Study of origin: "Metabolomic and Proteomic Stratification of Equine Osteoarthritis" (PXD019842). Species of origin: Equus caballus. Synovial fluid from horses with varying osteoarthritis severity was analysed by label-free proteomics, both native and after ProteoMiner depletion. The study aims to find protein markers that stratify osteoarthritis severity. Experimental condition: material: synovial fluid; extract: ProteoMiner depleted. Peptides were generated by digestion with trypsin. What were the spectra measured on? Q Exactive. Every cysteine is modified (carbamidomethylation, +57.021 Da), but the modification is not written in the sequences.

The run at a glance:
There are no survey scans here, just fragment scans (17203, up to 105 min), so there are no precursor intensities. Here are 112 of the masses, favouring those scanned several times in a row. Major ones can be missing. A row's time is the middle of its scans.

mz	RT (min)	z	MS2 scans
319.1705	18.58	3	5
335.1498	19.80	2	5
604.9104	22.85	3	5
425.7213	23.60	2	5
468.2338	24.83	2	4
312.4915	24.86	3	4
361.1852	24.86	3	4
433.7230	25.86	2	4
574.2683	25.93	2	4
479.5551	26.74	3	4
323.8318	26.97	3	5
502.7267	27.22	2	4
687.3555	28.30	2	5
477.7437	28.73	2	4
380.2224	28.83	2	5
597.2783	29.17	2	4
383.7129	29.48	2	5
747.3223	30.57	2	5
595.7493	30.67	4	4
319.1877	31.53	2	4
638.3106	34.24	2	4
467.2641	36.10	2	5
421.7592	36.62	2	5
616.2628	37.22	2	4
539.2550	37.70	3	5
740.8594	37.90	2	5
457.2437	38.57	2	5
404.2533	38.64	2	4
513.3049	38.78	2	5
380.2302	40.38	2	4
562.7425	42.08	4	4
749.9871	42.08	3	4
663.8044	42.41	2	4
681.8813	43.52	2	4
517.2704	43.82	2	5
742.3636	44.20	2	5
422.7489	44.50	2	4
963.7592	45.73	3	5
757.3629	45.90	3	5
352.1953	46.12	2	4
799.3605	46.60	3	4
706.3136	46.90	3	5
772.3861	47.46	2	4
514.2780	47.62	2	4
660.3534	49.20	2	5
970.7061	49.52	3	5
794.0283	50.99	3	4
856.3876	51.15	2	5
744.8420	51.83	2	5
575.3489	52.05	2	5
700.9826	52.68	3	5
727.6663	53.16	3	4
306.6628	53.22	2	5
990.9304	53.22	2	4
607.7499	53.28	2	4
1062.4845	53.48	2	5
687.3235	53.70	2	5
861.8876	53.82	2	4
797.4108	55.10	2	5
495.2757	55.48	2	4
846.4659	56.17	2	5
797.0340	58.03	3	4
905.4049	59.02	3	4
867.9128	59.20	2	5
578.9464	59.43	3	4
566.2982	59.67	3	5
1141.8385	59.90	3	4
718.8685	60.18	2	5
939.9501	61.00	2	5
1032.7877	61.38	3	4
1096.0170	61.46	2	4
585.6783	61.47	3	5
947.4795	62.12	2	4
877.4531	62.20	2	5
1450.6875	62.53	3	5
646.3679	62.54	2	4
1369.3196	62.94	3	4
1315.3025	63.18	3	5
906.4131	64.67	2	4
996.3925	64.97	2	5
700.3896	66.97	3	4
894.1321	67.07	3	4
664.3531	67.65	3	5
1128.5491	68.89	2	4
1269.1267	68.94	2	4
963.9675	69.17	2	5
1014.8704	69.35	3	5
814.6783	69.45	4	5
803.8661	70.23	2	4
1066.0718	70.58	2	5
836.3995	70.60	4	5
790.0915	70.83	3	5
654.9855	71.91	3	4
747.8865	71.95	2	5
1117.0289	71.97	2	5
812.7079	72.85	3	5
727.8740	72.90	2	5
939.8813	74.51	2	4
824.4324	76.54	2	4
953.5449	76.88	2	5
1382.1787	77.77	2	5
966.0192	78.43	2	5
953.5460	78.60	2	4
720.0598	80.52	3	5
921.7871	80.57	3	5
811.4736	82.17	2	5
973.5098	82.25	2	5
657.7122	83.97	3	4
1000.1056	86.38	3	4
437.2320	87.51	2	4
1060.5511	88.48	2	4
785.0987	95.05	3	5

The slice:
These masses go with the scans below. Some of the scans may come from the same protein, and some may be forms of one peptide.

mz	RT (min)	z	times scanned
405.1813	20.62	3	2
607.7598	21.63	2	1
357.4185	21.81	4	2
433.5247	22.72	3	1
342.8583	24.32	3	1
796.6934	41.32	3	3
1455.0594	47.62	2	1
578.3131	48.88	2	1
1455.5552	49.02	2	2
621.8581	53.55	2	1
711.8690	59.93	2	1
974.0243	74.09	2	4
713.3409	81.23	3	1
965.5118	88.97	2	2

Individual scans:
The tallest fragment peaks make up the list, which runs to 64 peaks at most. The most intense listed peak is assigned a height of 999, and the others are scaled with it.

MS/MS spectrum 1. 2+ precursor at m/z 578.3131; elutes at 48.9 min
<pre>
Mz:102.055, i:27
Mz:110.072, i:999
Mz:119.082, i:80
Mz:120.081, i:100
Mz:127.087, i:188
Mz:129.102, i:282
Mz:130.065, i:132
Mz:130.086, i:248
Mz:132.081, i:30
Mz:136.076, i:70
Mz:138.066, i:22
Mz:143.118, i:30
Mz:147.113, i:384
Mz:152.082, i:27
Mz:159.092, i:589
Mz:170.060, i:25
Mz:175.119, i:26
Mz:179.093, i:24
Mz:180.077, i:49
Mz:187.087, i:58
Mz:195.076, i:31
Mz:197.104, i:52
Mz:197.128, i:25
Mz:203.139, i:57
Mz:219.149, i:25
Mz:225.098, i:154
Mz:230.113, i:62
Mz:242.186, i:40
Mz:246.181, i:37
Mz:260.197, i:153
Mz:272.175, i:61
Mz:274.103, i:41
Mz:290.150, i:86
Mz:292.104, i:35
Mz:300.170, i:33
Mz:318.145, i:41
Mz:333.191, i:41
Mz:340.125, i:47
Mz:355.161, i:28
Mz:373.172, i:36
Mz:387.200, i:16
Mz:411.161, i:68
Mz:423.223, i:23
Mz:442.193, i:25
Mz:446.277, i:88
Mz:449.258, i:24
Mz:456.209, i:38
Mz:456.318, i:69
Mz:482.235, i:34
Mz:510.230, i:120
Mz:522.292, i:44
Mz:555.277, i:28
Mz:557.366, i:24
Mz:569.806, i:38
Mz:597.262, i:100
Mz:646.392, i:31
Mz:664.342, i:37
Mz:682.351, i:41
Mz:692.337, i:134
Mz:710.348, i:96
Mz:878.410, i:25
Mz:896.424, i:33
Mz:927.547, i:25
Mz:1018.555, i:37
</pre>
Ranked matches: {"HSDAVSIWLK": 0.99}
Source protein: Secreted phosphoprotein 1 (SPP1, F7AYC1)
Explained peaks: imm H (110.072), y1-H2O (129.102), y1-NH3 (130.086), y1 (147.113), imm W (159.092), a2 (197.104), b2 (225.098), y2-H2O (242.186), y2 (260.197), int. IW-CO (272.175), int. SDA (274.103), int. IW (300.170), b3 (340.125), int. SDAV (373.172), int. SIW (387.200), b4 (411.161), y3 (446.277), a5 (482.235), b5 (510.230), b6 (597.262), y5 (646.392), a7 (682.351), b7-H2O (692.337), b7 (710.348), b8-H2O (878.410), b8 (896.424), y9 (1018.555)

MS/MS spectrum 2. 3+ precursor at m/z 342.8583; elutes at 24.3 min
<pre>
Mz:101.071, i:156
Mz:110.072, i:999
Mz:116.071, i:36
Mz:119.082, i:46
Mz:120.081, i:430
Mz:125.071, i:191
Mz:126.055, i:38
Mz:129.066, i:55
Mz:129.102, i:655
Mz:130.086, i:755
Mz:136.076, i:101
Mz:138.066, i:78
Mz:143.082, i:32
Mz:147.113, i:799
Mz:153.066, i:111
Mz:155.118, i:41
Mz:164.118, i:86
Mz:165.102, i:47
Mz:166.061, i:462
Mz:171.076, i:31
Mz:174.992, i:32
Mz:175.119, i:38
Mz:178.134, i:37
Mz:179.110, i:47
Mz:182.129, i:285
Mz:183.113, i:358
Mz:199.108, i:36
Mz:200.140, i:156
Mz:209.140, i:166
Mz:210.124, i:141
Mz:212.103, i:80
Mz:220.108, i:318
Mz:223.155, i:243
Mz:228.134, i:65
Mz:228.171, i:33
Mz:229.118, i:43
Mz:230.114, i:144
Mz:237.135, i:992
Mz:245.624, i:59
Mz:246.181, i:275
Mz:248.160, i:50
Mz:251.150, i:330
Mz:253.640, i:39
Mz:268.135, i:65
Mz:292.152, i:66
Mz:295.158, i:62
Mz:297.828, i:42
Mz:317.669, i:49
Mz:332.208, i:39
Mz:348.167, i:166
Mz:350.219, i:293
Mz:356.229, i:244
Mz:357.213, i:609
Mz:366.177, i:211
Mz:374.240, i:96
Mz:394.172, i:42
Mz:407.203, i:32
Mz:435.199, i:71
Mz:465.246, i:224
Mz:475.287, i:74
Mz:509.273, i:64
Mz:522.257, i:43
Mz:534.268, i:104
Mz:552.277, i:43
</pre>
Ranked matches: {"VHLDSTQVK": 0.99}
Source protein: Cartilage intermediate layer protein (CILP, F7C2J3)
Explained peaks: imm Q (101.071), imm H (110.072), y1-H2O (129.102), y1-NH3 (130.086), y1 (147.113), y3-NH3²⁺ (179.110), int. QV-CO (200.140), a2 (209.140), int. TQ-H2O (212.103), int. HL-CO (223.155), int. QV (228.134), y2-H2O (228.171), int. LD (229.118), int. TQ (230.114), b2 (237.135), y2 (246.181), int. HL (251.150), b3-H2O (332.208), b3 (350.219), y3-H2O (356.229), y3-NH3 (357.213), int. HLD (366.177), y3 (374.240), b4 (465.246), y4 (475.287), b5-H2O (534.268), b5 (552.277)

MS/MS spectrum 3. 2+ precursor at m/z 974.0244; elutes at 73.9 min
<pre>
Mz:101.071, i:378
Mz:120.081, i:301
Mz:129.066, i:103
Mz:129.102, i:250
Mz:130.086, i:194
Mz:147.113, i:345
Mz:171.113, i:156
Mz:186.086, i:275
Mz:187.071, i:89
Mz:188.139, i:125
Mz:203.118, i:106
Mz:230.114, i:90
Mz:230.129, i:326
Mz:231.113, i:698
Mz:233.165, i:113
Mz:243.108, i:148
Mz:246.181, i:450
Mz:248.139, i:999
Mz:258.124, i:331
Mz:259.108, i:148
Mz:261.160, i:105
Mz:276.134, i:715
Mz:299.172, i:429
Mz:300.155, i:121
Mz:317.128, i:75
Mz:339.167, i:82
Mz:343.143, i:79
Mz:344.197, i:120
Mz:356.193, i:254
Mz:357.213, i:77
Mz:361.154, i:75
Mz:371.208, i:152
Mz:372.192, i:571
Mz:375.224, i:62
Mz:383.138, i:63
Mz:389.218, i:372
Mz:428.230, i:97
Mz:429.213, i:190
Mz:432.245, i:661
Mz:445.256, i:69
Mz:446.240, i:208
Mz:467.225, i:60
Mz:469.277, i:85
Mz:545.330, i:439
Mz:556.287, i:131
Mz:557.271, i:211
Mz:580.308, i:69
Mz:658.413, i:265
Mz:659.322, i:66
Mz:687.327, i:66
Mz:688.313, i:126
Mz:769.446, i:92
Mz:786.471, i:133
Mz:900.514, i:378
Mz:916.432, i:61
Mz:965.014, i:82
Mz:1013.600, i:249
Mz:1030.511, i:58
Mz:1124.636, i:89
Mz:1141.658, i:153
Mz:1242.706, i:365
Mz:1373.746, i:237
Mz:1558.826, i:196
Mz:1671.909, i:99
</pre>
Ranked matches: {"QFLGQMTQLNQLLGEVK": 0.99}
Source protein: Thrombospondin-4 (THBS4, F7E0P3)
Explained peaks: a1 (101.071), imm F (120.081), y1-H2O (129.102), y1-NH3 (130.086), y1 (147.113), int. LG (171.113), int. GQ (186.086), int. GE (187.071), int. TQ (230.114), int. FL-CO (233.165), int. NQ (243.108), y2 (246.181), a2 (248.139), b2-H2O (258.124), b2-NH3 (259.108), int. FL (261.160), b2 (276.134), int. LGQ (299.172), int. LGE (300.155), int. GQM (317.128), int. QMT-H2O (343.143), int. QLN (356.193), y3-H2O (357.213), int. QMT (361.154), b3-H2O (371.208), b3-NH3 (372.192), y3 (375.224), b3 (389.218), b4-H2O (428.230), b4-NH3 (429.213), y4 (432.245), b4 (446.240), int. LNQL (469.277), y5 (545.330), b5-H2O (556.287), b5-NH3 (557.271), y6 (658.413), b6-H2O (687.327), b6-NH3 (688.313), y7-NH3 (769.446), y7 (786.471), y8 (900.514), b8-H2O (916.432), precursor-H2O²⁺ (965.014), y9 (1013.600), b9-NH3 (1030.511), y10-NH3 (1124.636), y10 (1141.658), y11 (1242.706), y12 (1373.746), y14 (1558.826), y15 (1671.909)

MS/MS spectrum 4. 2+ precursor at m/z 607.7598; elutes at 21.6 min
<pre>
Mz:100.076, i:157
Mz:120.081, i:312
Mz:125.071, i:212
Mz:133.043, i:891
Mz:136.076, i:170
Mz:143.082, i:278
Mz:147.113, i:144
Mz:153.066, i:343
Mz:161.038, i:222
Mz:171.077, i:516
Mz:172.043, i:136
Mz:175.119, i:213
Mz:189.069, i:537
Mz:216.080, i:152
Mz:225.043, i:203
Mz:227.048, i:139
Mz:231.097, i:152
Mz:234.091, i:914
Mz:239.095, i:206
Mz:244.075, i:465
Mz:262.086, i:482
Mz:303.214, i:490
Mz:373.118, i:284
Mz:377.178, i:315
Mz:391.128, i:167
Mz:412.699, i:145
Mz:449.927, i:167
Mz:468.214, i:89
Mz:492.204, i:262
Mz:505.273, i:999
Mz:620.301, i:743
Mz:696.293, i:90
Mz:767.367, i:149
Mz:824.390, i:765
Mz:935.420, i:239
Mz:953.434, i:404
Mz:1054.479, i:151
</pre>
Ranked matches: {"CTEGFN[Deamidated]SDRK": 0.99}
Source protein: Vitronectin (VTN, F6V881)
Explained peaks: imm F (120.081), a1 (133.043), y1 (147.113), int. TE (231.097), a2 (234.091), b2-H2O (244.075), b2 (262.086), y2 (303.214), b3-H2O (373.118), b3 (391.128), y7²⁺ (412.699), y8-H2O²⁺ (468.214), y4 (505.273), y5 (620.301), y6 (767.367), y7 (824.390), y8-H2O (935.420), y8 (953.434), y9 (1054.479)

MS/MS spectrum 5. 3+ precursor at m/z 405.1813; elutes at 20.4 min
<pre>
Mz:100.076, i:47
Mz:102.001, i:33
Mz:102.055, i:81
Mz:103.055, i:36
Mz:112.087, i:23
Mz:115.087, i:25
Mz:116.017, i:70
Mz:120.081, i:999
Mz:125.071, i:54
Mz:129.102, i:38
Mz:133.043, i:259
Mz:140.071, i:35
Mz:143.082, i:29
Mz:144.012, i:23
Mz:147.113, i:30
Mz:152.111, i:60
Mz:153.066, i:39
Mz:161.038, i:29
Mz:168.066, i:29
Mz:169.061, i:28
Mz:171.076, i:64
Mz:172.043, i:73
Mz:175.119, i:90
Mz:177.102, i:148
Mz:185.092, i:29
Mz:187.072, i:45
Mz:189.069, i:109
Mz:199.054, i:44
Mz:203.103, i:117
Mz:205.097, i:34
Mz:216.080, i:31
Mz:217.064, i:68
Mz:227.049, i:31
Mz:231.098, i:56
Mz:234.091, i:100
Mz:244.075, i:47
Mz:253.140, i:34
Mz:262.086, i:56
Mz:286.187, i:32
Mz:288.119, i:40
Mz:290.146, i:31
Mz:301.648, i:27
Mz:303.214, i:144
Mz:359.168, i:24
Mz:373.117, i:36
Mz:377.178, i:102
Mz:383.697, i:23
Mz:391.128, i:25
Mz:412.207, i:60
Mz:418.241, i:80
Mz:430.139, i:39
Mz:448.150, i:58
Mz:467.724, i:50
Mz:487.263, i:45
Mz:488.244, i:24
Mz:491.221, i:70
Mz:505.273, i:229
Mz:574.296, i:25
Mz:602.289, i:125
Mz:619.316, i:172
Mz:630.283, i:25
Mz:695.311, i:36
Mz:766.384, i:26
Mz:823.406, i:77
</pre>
Compared with scan 4, the neutral mass is about 0.98 Da lighter. Recurring here: scan 4's b2, b3, y1, y2 and y4. Moved by the same mass, divided by the ion's charge: that scan's y5 to 619.316, y6 to 766.384, y7 to 823.406, y7²⁺ to 412.207.
Ranked matches: {"CTEGFNSDRK": 0.99}
Source protein: Vitronectin (VTN, F6V881)
Explained peaks: imm E (102.055), imm R-NH3 (112.087), imm F (120.081), y1-H2O (129.102), a1 (133.043), y1 (147.113), y2²⁺ (152.111), int. EG-H2O (169.061), int. GF-CO (177.102), int. EG (187.072), int. TE-CO (203.103), int. GF (205.097), int. TE (231.098), a2 (234.091), b2-H2O (244.075), y4²⁺ (253.140), b2 (262.086), y2-NH3 (286.187), int. TEG (288.119), y5-NH3²⁺ (301.648), y2 (303.214), int. SDR (359.168), b3-H2O (373.117), y6²⁺ (383.697), b3 (391.128), y7²⁺ (412.207), y3 (418.241), b4-H2O (430.139), b4 (448.150), y8-H2O²⁺ (467.724), y4-H2O (487.263), y4-NH3 (488.244), y4 (505.273), y5-NH3 (602.289), y5 (619.316), y6 (766.384), y7 (823.406)

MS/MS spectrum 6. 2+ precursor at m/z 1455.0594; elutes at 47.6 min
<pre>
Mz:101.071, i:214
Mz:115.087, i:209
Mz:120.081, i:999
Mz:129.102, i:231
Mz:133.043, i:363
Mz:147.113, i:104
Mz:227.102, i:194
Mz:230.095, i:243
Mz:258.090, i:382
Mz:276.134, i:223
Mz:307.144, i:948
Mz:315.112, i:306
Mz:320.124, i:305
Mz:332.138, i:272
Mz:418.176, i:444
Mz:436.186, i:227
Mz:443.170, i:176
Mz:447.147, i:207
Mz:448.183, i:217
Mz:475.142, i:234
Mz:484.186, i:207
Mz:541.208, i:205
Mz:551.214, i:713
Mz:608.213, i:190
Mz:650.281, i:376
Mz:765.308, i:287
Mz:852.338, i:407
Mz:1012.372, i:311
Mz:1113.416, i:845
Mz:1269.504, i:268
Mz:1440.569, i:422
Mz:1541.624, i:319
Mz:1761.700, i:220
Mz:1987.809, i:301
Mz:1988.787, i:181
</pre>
Ranked matches: {"DGFQCGPCPEGYTGNGVTCSDVDECK": 0.99}
Source protein: Thrombospondin-4 (THBS4, F7E0P3)
Explained peaks: imm Q (101.071), imm F (120.081), y1-H2O (129.102), imm C(cam) (133.043), y1 (147.113), int. PE (227.102), int. PC-CO (230.095), int. PC (258.090), int. FQ (276.134), y2 (307.144), int. CGP (315.112), b3 (320.124), y3-H2O (418.176), y3 (436.186), int. QCGP (443.170), b4 (448.183), int. CGPC (475.142), int. PCPE (484.186), int. PCPEG (541.208), y4 (551.214), b5 (608.213), y5 (650.281), y6 (765.308), y7 (852.338), y8 (1012.372), y9 (1113.416), y11 (1269.504), y13 (1440.569), y14 (1541.624), y16 (1761.700), y18 (1987.809)

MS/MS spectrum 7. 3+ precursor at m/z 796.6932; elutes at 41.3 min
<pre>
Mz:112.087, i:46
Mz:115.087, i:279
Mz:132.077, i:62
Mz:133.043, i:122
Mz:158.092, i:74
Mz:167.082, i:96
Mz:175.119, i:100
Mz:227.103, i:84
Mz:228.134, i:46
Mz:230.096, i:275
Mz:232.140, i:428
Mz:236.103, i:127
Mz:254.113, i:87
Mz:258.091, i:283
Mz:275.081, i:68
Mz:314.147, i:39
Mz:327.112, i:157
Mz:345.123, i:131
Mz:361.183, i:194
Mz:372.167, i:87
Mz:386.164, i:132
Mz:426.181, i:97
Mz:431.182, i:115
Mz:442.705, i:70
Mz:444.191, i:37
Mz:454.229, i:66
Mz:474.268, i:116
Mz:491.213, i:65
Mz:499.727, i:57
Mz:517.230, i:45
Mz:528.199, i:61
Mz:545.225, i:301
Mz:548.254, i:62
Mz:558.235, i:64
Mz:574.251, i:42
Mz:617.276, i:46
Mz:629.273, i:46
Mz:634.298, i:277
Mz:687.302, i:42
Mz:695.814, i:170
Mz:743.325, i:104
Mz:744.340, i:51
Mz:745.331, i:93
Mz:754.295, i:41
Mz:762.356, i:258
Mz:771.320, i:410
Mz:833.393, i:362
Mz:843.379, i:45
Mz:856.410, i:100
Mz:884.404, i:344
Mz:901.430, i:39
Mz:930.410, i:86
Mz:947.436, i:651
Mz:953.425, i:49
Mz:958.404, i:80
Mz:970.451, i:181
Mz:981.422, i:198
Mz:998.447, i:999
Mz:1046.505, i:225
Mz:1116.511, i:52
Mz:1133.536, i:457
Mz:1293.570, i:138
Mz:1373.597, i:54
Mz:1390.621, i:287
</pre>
Ranked matches: {"NCRNPELNPCSVNAQCIEGR": 0.99}
Source protein: Thrombospondin-4 (THBS4, F7E0P3)
Explained peaks: imm R-NH3 (112.087), imm C(cam) (133.043), y1-NH3 (158.092), y1 (175.119), int. PE (227.103), int. LN (228.134), int. PC-CO (230.096), y2 (232.140), int. PC (258.091), b2 (275.081), int. NAQ (314.147), int. PCS-H2O (327.112), int. PCS (345.123), y3 (361.183), b6²⁺ (386.164), b3 (431.182), b7²⁺ (442.705), int. PCSV (444.191), int. NPEL (454.229), y4 (474.268), b8-NH3²⁺ (491.213), b8²⁺ (499.727), a4 (517.230), b4-NH3 (528.199), b4 (545.225), b9²⁺ (548.254), int. PCSVN (558.235), y5-NH3 (617.276), int. PCSVNA (629.273), y5 (634.298), y12-NH3²⁺ (687.302), y12²⁺ (695.814), a6 (743.325), y6-H2O (744.340), y6-NH3 (745.331), b6-NH3 (754.295), y6 (762.356), b6 (771.320), y7 (833.393), a7 (856.410), b7 (884.404), y8-NH3 (930.410), y8 (947.436), a8 (970.451), b8-NH3 (981.422), b8 (998.447), y9 (1046.505), y10-NH3 (1116.511), y10 (1133.536), y11 (1293.570), y12-NH3 (1373.597), y12 (1390.621)

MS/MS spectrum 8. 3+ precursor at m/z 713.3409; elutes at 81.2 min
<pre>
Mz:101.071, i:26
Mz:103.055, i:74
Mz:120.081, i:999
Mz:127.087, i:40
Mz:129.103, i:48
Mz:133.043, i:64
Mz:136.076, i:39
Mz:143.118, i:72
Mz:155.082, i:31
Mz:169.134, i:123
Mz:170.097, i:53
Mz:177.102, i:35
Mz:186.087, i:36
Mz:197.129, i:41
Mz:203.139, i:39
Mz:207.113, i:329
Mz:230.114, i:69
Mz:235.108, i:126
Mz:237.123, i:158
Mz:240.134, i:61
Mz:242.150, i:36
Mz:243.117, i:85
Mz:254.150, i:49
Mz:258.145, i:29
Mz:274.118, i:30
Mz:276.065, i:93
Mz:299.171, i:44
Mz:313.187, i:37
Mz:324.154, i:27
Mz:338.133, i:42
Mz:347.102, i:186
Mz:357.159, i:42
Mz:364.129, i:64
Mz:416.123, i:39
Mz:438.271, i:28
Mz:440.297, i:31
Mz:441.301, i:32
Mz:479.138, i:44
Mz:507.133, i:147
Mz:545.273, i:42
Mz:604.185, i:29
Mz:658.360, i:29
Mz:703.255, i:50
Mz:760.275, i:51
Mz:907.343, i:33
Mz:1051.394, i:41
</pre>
Ranked matches: {"CDACPVGFSGPVLQGVGISFA": 0.99}
Source protein: Thrombospondin-4 (THBS4, F7E0P3)
Explained peaks: imm Q (101.071), imm F (120.081), int. GP-CO (127.087), a1 (133.043), int. GP (155.082), int. PV-CO (169.134), int. QG (186.087), int. PV (197.129), int. FS-CO (207.113), int. FS (235.108), y2 (237.123), int. GIS-H2O (240.134), int. LQ (242.150), int. PVG (254.150), int. GIS (258.145), b2 (276.065), int. LQG (299.171), y3 (324.154), b3 (347.102), int. CPV (357.159), int. PVLQ (438.271), a4 (479.138), b4 (507.133), int. PVGFSG (545.273), b5 (604.185), b6 (703.255), b7 (760.275), b8 (907.343), b10 (1051.394)

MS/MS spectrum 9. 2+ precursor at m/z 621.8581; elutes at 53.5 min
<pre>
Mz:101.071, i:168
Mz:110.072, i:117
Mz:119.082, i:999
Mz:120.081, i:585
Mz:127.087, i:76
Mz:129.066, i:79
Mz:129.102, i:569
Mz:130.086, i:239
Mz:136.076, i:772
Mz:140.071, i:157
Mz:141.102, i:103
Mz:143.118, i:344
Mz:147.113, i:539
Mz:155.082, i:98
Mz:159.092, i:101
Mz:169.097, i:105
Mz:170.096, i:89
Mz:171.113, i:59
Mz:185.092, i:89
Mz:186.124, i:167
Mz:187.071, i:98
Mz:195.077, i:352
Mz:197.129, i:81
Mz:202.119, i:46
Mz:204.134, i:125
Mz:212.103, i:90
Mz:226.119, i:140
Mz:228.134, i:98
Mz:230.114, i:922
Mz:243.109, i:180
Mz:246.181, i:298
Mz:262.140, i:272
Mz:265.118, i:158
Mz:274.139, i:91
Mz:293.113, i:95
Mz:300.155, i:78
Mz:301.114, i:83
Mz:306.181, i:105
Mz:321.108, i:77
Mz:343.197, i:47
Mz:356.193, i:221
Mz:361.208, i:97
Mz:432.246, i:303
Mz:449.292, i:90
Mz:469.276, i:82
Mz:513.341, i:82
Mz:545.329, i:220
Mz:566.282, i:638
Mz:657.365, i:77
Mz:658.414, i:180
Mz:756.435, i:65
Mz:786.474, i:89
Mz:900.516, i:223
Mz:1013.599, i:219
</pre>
Against scan 3, the neutral mass is about 704.33 Da lighter. Recurring here: scan 3's y1, y2, y4, y5, y6, y7, y8 and y9.
Ranked matches: {"TQLNQLLGEVK": 0.99}
Source protein: Thrombospondin-4 (THBS4, F7E0P3)
Explained peaks: imm Q (101.071), y1-H2O (129.102), y1-NH3 (130.086), y1 (147.113), a2 (202.119), b2-H2O (212.103), b2 (230.114), y2 (246.181), int. LGE (300.155), b3 (343.197), int. QLN (356.193), y4 (432.246), int. LNQL (469.276), y5 (545.329), y6 (658.414), y7 (786.474), y8 (900.516), y9 (1013.599)

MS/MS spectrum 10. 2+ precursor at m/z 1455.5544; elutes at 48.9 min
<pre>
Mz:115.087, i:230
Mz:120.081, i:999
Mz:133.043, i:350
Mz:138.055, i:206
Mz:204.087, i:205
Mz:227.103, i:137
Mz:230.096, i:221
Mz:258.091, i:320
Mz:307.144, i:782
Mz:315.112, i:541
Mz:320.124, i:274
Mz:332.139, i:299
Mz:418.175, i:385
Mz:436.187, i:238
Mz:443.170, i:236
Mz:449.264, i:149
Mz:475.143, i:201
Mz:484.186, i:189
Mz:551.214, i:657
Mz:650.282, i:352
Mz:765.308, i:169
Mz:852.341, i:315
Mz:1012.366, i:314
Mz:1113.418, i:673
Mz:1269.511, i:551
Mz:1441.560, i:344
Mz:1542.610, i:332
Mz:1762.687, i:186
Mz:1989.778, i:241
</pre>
Against scan 6, this peptide measures about 0.99 Da heavier. The peaks in common include that scan's y3, y4, y5, y6, y7, y8, y9 and y11. Moved by the same mass: scan 6's y13 to 1441.560, y14 to 1542.610, y16 to 1762.687.
Ranked matches: {"DGFQCGPCPEGYTGN[Deamidated]GVTCSDVDECK": 0.98}
Source protein: Thrombospondin-4 (THBS4, F7E0P3)
Explained peaks: imm F (120.081), imm C(cam) (133.043), int. PE (227.103), int. PC-CO (230.096), int. PC (258.091), y2 (307.144), int. CGP (315.112), b3 (320.124), y3-H2O (418.175), y3 (436.187), int. QCGP (443.170), int. CGPC (475.143), int. PCPE (484.186), y4 (551.214), y5 (650.282), y6 (765.308), y7 (852.341), y8 (1012.366), y9 (1113.418), y11 (1269.511), y13 (1441.560), y14 (1542.610), y16 (1762.687)

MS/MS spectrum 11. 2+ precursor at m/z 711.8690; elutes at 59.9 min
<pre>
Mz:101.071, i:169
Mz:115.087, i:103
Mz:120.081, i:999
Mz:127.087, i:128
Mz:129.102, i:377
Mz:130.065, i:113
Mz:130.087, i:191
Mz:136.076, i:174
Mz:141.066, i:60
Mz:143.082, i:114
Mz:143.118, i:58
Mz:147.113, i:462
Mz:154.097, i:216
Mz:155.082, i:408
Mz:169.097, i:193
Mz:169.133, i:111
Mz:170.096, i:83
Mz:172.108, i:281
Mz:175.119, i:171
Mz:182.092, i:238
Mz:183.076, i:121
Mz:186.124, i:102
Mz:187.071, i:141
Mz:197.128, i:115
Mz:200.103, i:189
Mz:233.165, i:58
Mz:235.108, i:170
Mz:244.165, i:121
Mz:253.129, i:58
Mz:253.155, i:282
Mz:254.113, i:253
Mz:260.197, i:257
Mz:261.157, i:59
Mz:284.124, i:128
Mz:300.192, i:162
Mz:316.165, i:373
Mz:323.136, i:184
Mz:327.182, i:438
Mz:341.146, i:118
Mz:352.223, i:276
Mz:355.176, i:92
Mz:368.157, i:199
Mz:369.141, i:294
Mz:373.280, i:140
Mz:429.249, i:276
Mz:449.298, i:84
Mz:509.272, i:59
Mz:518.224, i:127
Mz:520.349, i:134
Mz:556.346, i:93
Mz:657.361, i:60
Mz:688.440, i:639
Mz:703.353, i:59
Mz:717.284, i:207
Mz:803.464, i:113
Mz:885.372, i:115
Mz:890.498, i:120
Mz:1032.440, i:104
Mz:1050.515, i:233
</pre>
Ranked matches: {"QAADFSDPAFILK": 0.99}
Source protein: Serpin family D member 1 (SERPIND1, F7BM31)
Explained peaks: a1 (101.071), int. AA-CO (115.087), imm F (120.081), y1-H2O (129.102), y1-NH3 (130.087), int. AA (143.082), y1 (147.113), int. PA (169.097), a2 (172.108), b2-H2O (182.092), b2-NH3 (183.076), int. AD (187.071), b2 (200.103), int. FI-CO (233.165), int. FS (235.108), b3-H2O (253.129), b3-NH3 (254.113), y2 (260.197), int. FI (261.157), int. DPA (284.124), int. PAF (316.165), b4-H2O (368.157), b4-NH3 (369.141), y3 (373.280), int. PAFI (429.249), y4 (520.349), y6 (688.440), precursor-NH3²⁺ (703.353), b7-H2O (717.284), y7 (803.464), b9-H2O (885.372), y8 (890.498), b10-H2O (1032.440)

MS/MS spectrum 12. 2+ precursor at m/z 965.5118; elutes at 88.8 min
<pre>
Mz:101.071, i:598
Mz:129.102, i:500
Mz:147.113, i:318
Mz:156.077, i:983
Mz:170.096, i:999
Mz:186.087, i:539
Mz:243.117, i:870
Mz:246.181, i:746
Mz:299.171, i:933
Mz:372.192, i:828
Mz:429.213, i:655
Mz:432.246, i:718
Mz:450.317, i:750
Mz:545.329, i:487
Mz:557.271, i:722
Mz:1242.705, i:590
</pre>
Relative to scan 3, the neutral mass is about 17.03 Da lighter. Recurring here: that scan's y1, y2, y4, y5 and y11. Shifted by that mass: that scan's b3 to 372.192, b4 to 429.213.
Ranked matches: {"[Gln->pyro-Glu]-QFLGQMTQLNQLLGEVK": 0.99}
Source protein: Thrombospondin-4 (THBS4, F7E0P3)
Explained peaks: imm Q (101.071), y1-H2O (129.102), y1 (147.113), int. GQ (186.087), y2 (246.181), int. LGQ (299.171), b3 (372.192), b4 (429.213), y4 (432.246), y5 (545.329), b5 (557.271), y11 (1242.705)

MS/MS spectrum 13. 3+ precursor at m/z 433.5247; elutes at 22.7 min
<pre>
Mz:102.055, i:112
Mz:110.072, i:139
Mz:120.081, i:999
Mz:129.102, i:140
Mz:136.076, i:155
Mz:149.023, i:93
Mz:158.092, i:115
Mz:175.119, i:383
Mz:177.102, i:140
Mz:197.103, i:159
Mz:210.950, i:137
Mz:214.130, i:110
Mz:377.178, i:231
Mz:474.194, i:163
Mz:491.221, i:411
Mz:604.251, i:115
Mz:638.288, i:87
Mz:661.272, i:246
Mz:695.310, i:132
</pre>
Ranked matches: {"GRCTEGFNSDR": 0.99}
Source protein: Vitronectin (VTN, F6V881)
Explained peaks: imm E (102.055), imm F (120.081), y1-NH3 (158.092), y1 (175.119), b2-NH3 (197.103), b2 (214.130), y3 (377.178), y4-NH3 (474.194), y4 (491.221), b5 (604.251), y5 (638.288), b6 (661.272), y6 (695.310)

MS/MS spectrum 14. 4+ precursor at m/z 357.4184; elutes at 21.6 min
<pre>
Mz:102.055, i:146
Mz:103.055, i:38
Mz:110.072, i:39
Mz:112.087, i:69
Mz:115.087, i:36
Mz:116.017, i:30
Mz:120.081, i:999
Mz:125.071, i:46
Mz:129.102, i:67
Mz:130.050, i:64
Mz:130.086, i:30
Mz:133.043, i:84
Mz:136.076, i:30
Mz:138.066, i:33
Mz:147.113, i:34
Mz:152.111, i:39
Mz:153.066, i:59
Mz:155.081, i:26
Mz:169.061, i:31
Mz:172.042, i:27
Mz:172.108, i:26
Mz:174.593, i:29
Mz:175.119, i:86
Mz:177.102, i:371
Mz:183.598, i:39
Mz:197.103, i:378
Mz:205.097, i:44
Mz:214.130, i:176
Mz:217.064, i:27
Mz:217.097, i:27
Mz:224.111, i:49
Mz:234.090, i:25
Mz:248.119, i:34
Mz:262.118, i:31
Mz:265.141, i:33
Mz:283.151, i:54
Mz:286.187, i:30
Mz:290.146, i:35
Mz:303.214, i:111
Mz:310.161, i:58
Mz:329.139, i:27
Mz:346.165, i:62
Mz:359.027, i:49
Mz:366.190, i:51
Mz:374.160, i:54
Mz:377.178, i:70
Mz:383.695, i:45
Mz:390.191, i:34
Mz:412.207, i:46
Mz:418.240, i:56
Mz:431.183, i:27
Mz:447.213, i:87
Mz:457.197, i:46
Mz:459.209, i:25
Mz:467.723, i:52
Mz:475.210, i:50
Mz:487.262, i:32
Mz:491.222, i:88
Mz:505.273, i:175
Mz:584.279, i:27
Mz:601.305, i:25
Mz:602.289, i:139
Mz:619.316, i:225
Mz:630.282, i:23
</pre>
Relative to scan 13, this peptide measures about 128.09 Da heavier. The peaks in common include scan 13's b2. Shifted by that mass: that scan's y1 to 303.214 (y2 here), y3 to 505.273 (y4 here), y4 to 619.316 (y5 here).
Ranked matches: {"GRCTEGFNSDRK": 0.99}
Source protein: Vitronectin (VTN, F6V881)
Explained peaks: imm E (102.055), imm R-NH3 (112.087), imm F (120.081), y1-H2O (129.102), y1-NH3 (130.086), imm C(cam) (133.043), y1 (147.113), y2²⁺ (152.111), int. GF-CO (177.102), b2-NH3 (197.103), int. GF (205.097), b2 (214.130), int. FN (262.118), y2-NH3 (286.187), y2 (303.214), y5²⁺ (310.161), a3 (346.165), b3 (374.160), y6²⁺ (383.695), y7²⁺ (412.207), y3 (418.240), a4 (447.213), b4-H2O (457.197), y8-H2O²⁺ (467.723), b4 (475.210), y4-H2O (487.262), y4 (505.273), y5-H2O (601.305), y5-NH3 (602.289), y5 (619.316)

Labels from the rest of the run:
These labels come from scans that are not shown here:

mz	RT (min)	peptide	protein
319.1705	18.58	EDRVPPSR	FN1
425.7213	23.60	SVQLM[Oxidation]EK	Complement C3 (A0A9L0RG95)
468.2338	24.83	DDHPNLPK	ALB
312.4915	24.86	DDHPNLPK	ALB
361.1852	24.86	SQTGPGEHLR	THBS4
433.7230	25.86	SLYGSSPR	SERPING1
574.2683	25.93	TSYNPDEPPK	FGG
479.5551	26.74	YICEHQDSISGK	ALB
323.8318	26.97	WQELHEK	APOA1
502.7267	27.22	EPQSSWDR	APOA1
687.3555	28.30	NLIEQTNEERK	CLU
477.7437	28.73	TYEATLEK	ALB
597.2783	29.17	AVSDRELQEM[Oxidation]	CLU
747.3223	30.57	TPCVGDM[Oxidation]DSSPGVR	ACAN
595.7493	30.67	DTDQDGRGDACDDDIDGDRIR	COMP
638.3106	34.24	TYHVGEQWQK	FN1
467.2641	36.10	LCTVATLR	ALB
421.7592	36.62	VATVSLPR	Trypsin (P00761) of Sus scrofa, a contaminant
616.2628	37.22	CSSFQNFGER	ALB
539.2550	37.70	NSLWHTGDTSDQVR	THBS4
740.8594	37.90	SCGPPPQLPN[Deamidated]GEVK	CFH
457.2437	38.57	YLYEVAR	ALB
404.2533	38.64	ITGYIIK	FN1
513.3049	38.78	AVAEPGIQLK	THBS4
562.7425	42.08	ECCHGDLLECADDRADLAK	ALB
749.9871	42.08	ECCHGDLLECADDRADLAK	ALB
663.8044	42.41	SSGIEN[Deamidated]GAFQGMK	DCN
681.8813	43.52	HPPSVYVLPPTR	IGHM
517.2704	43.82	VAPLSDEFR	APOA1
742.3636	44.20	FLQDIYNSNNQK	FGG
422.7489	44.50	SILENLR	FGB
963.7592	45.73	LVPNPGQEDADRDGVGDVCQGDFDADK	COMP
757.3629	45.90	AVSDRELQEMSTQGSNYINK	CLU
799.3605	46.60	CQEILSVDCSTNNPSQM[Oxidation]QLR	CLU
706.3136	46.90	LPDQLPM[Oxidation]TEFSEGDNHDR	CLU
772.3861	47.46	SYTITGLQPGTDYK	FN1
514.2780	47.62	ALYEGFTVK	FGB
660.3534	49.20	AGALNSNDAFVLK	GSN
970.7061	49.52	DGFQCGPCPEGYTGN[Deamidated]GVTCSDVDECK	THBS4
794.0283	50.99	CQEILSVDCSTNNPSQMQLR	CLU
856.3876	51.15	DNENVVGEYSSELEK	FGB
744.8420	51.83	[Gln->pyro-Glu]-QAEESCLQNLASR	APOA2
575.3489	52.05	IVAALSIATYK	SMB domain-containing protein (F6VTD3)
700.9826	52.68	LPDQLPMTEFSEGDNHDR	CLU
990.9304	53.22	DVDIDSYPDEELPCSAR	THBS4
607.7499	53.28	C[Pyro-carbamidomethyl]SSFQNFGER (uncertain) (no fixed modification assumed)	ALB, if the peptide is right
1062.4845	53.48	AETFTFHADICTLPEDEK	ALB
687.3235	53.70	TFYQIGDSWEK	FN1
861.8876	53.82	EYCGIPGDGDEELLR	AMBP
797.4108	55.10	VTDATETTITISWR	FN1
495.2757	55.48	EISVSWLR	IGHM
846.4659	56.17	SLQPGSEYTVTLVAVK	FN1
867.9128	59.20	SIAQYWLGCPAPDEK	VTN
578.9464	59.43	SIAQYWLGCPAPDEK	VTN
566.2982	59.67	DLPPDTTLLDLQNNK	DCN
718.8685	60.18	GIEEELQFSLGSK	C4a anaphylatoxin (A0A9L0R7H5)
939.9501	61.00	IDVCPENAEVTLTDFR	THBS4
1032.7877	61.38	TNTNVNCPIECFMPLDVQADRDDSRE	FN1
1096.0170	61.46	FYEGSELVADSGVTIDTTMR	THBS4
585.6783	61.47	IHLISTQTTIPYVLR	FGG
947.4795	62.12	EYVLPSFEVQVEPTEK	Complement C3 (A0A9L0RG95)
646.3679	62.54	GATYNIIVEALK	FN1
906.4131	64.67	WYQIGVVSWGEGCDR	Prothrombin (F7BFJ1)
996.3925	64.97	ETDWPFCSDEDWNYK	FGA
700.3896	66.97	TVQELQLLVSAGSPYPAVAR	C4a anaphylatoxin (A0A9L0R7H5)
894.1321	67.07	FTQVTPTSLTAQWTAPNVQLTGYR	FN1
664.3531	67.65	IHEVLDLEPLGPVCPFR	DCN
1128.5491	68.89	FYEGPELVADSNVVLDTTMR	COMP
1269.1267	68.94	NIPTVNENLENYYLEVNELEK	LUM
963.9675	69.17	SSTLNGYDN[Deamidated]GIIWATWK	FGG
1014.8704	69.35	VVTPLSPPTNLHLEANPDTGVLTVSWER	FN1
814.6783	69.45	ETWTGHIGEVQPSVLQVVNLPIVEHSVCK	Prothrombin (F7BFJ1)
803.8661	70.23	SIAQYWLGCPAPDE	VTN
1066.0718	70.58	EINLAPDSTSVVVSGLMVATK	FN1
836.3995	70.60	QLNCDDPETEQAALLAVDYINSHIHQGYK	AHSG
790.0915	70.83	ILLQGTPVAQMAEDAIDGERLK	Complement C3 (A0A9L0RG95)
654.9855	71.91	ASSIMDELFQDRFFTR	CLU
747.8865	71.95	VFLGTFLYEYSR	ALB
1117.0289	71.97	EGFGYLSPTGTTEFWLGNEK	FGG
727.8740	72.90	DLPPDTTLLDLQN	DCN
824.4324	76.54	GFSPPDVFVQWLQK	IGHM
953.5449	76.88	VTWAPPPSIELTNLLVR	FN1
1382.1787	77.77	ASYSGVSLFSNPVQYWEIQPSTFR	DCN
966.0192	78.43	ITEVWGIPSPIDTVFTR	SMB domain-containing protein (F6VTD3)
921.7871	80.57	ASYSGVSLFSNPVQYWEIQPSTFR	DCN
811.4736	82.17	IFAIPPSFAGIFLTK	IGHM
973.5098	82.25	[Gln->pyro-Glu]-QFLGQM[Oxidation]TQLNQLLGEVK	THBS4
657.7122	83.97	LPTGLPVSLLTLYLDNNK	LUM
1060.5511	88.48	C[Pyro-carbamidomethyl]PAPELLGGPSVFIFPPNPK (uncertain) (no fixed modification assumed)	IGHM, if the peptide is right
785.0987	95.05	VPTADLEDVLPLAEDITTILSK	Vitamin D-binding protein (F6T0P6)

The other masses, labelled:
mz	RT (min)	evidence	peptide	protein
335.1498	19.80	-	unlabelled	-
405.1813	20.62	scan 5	CTEGFNSDRK	VTN
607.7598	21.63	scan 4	CTEGFN[Deamidated]SDRK	VTN
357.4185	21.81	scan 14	GRCTEGFNSDRK	VTN
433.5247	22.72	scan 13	GRCTEGFNSDR	VTN
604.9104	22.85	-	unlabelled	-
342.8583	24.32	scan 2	VHLDSTQVK	CILP
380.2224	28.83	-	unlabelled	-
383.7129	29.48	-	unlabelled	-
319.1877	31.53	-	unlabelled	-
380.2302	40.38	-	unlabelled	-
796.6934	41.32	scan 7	NCRNPELNPCSVNAQCIEGR	THBS4
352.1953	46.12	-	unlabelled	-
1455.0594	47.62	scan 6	DGFQCGPCPEGYTGNGVTCSDVDECK	THBS4
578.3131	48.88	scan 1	HSDAVSIWLK	SPP1
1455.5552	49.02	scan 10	DGFQCGPCPEGYTGN[Deamidated]GVTCSDVDECK	THBS4
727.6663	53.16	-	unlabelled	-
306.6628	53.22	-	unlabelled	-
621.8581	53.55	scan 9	TQLNQLLGEVK	THBS4
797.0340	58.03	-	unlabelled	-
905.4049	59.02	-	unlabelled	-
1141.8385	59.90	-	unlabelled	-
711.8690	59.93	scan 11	QAADFSDPAFILK	SERPIND1
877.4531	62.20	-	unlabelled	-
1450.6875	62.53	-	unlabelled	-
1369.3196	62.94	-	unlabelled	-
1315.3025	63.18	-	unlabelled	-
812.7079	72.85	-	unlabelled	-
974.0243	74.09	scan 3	QFLGQMTQLNQLLGEVK	THBS4
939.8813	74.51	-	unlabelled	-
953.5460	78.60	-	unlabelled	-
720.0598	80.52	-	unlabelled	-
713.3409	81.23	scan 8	CDACPVGFSGPVLQGVGISFA	THBS4
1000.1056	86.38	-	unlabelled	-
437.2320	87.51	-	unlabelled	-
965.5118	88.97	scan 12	[Gln->pyro-Glu]-QFLGQMTQLNQLLGEVK	THBS4

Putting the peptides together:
- Scans 3, 6, 7, 8, 9, 10 and 12: 5 peptides of Thrombospondin-4 (THBS4, F7E0P3). These scans cover residues 222-238, 306-331, 350-370 and 423-442 of its 961 residues.
- Scans 4, 5, 13 and 14: 3 peptides of Vitronectin (VTN, F6V881). These scans cover residues 26-37 of its 485 residues.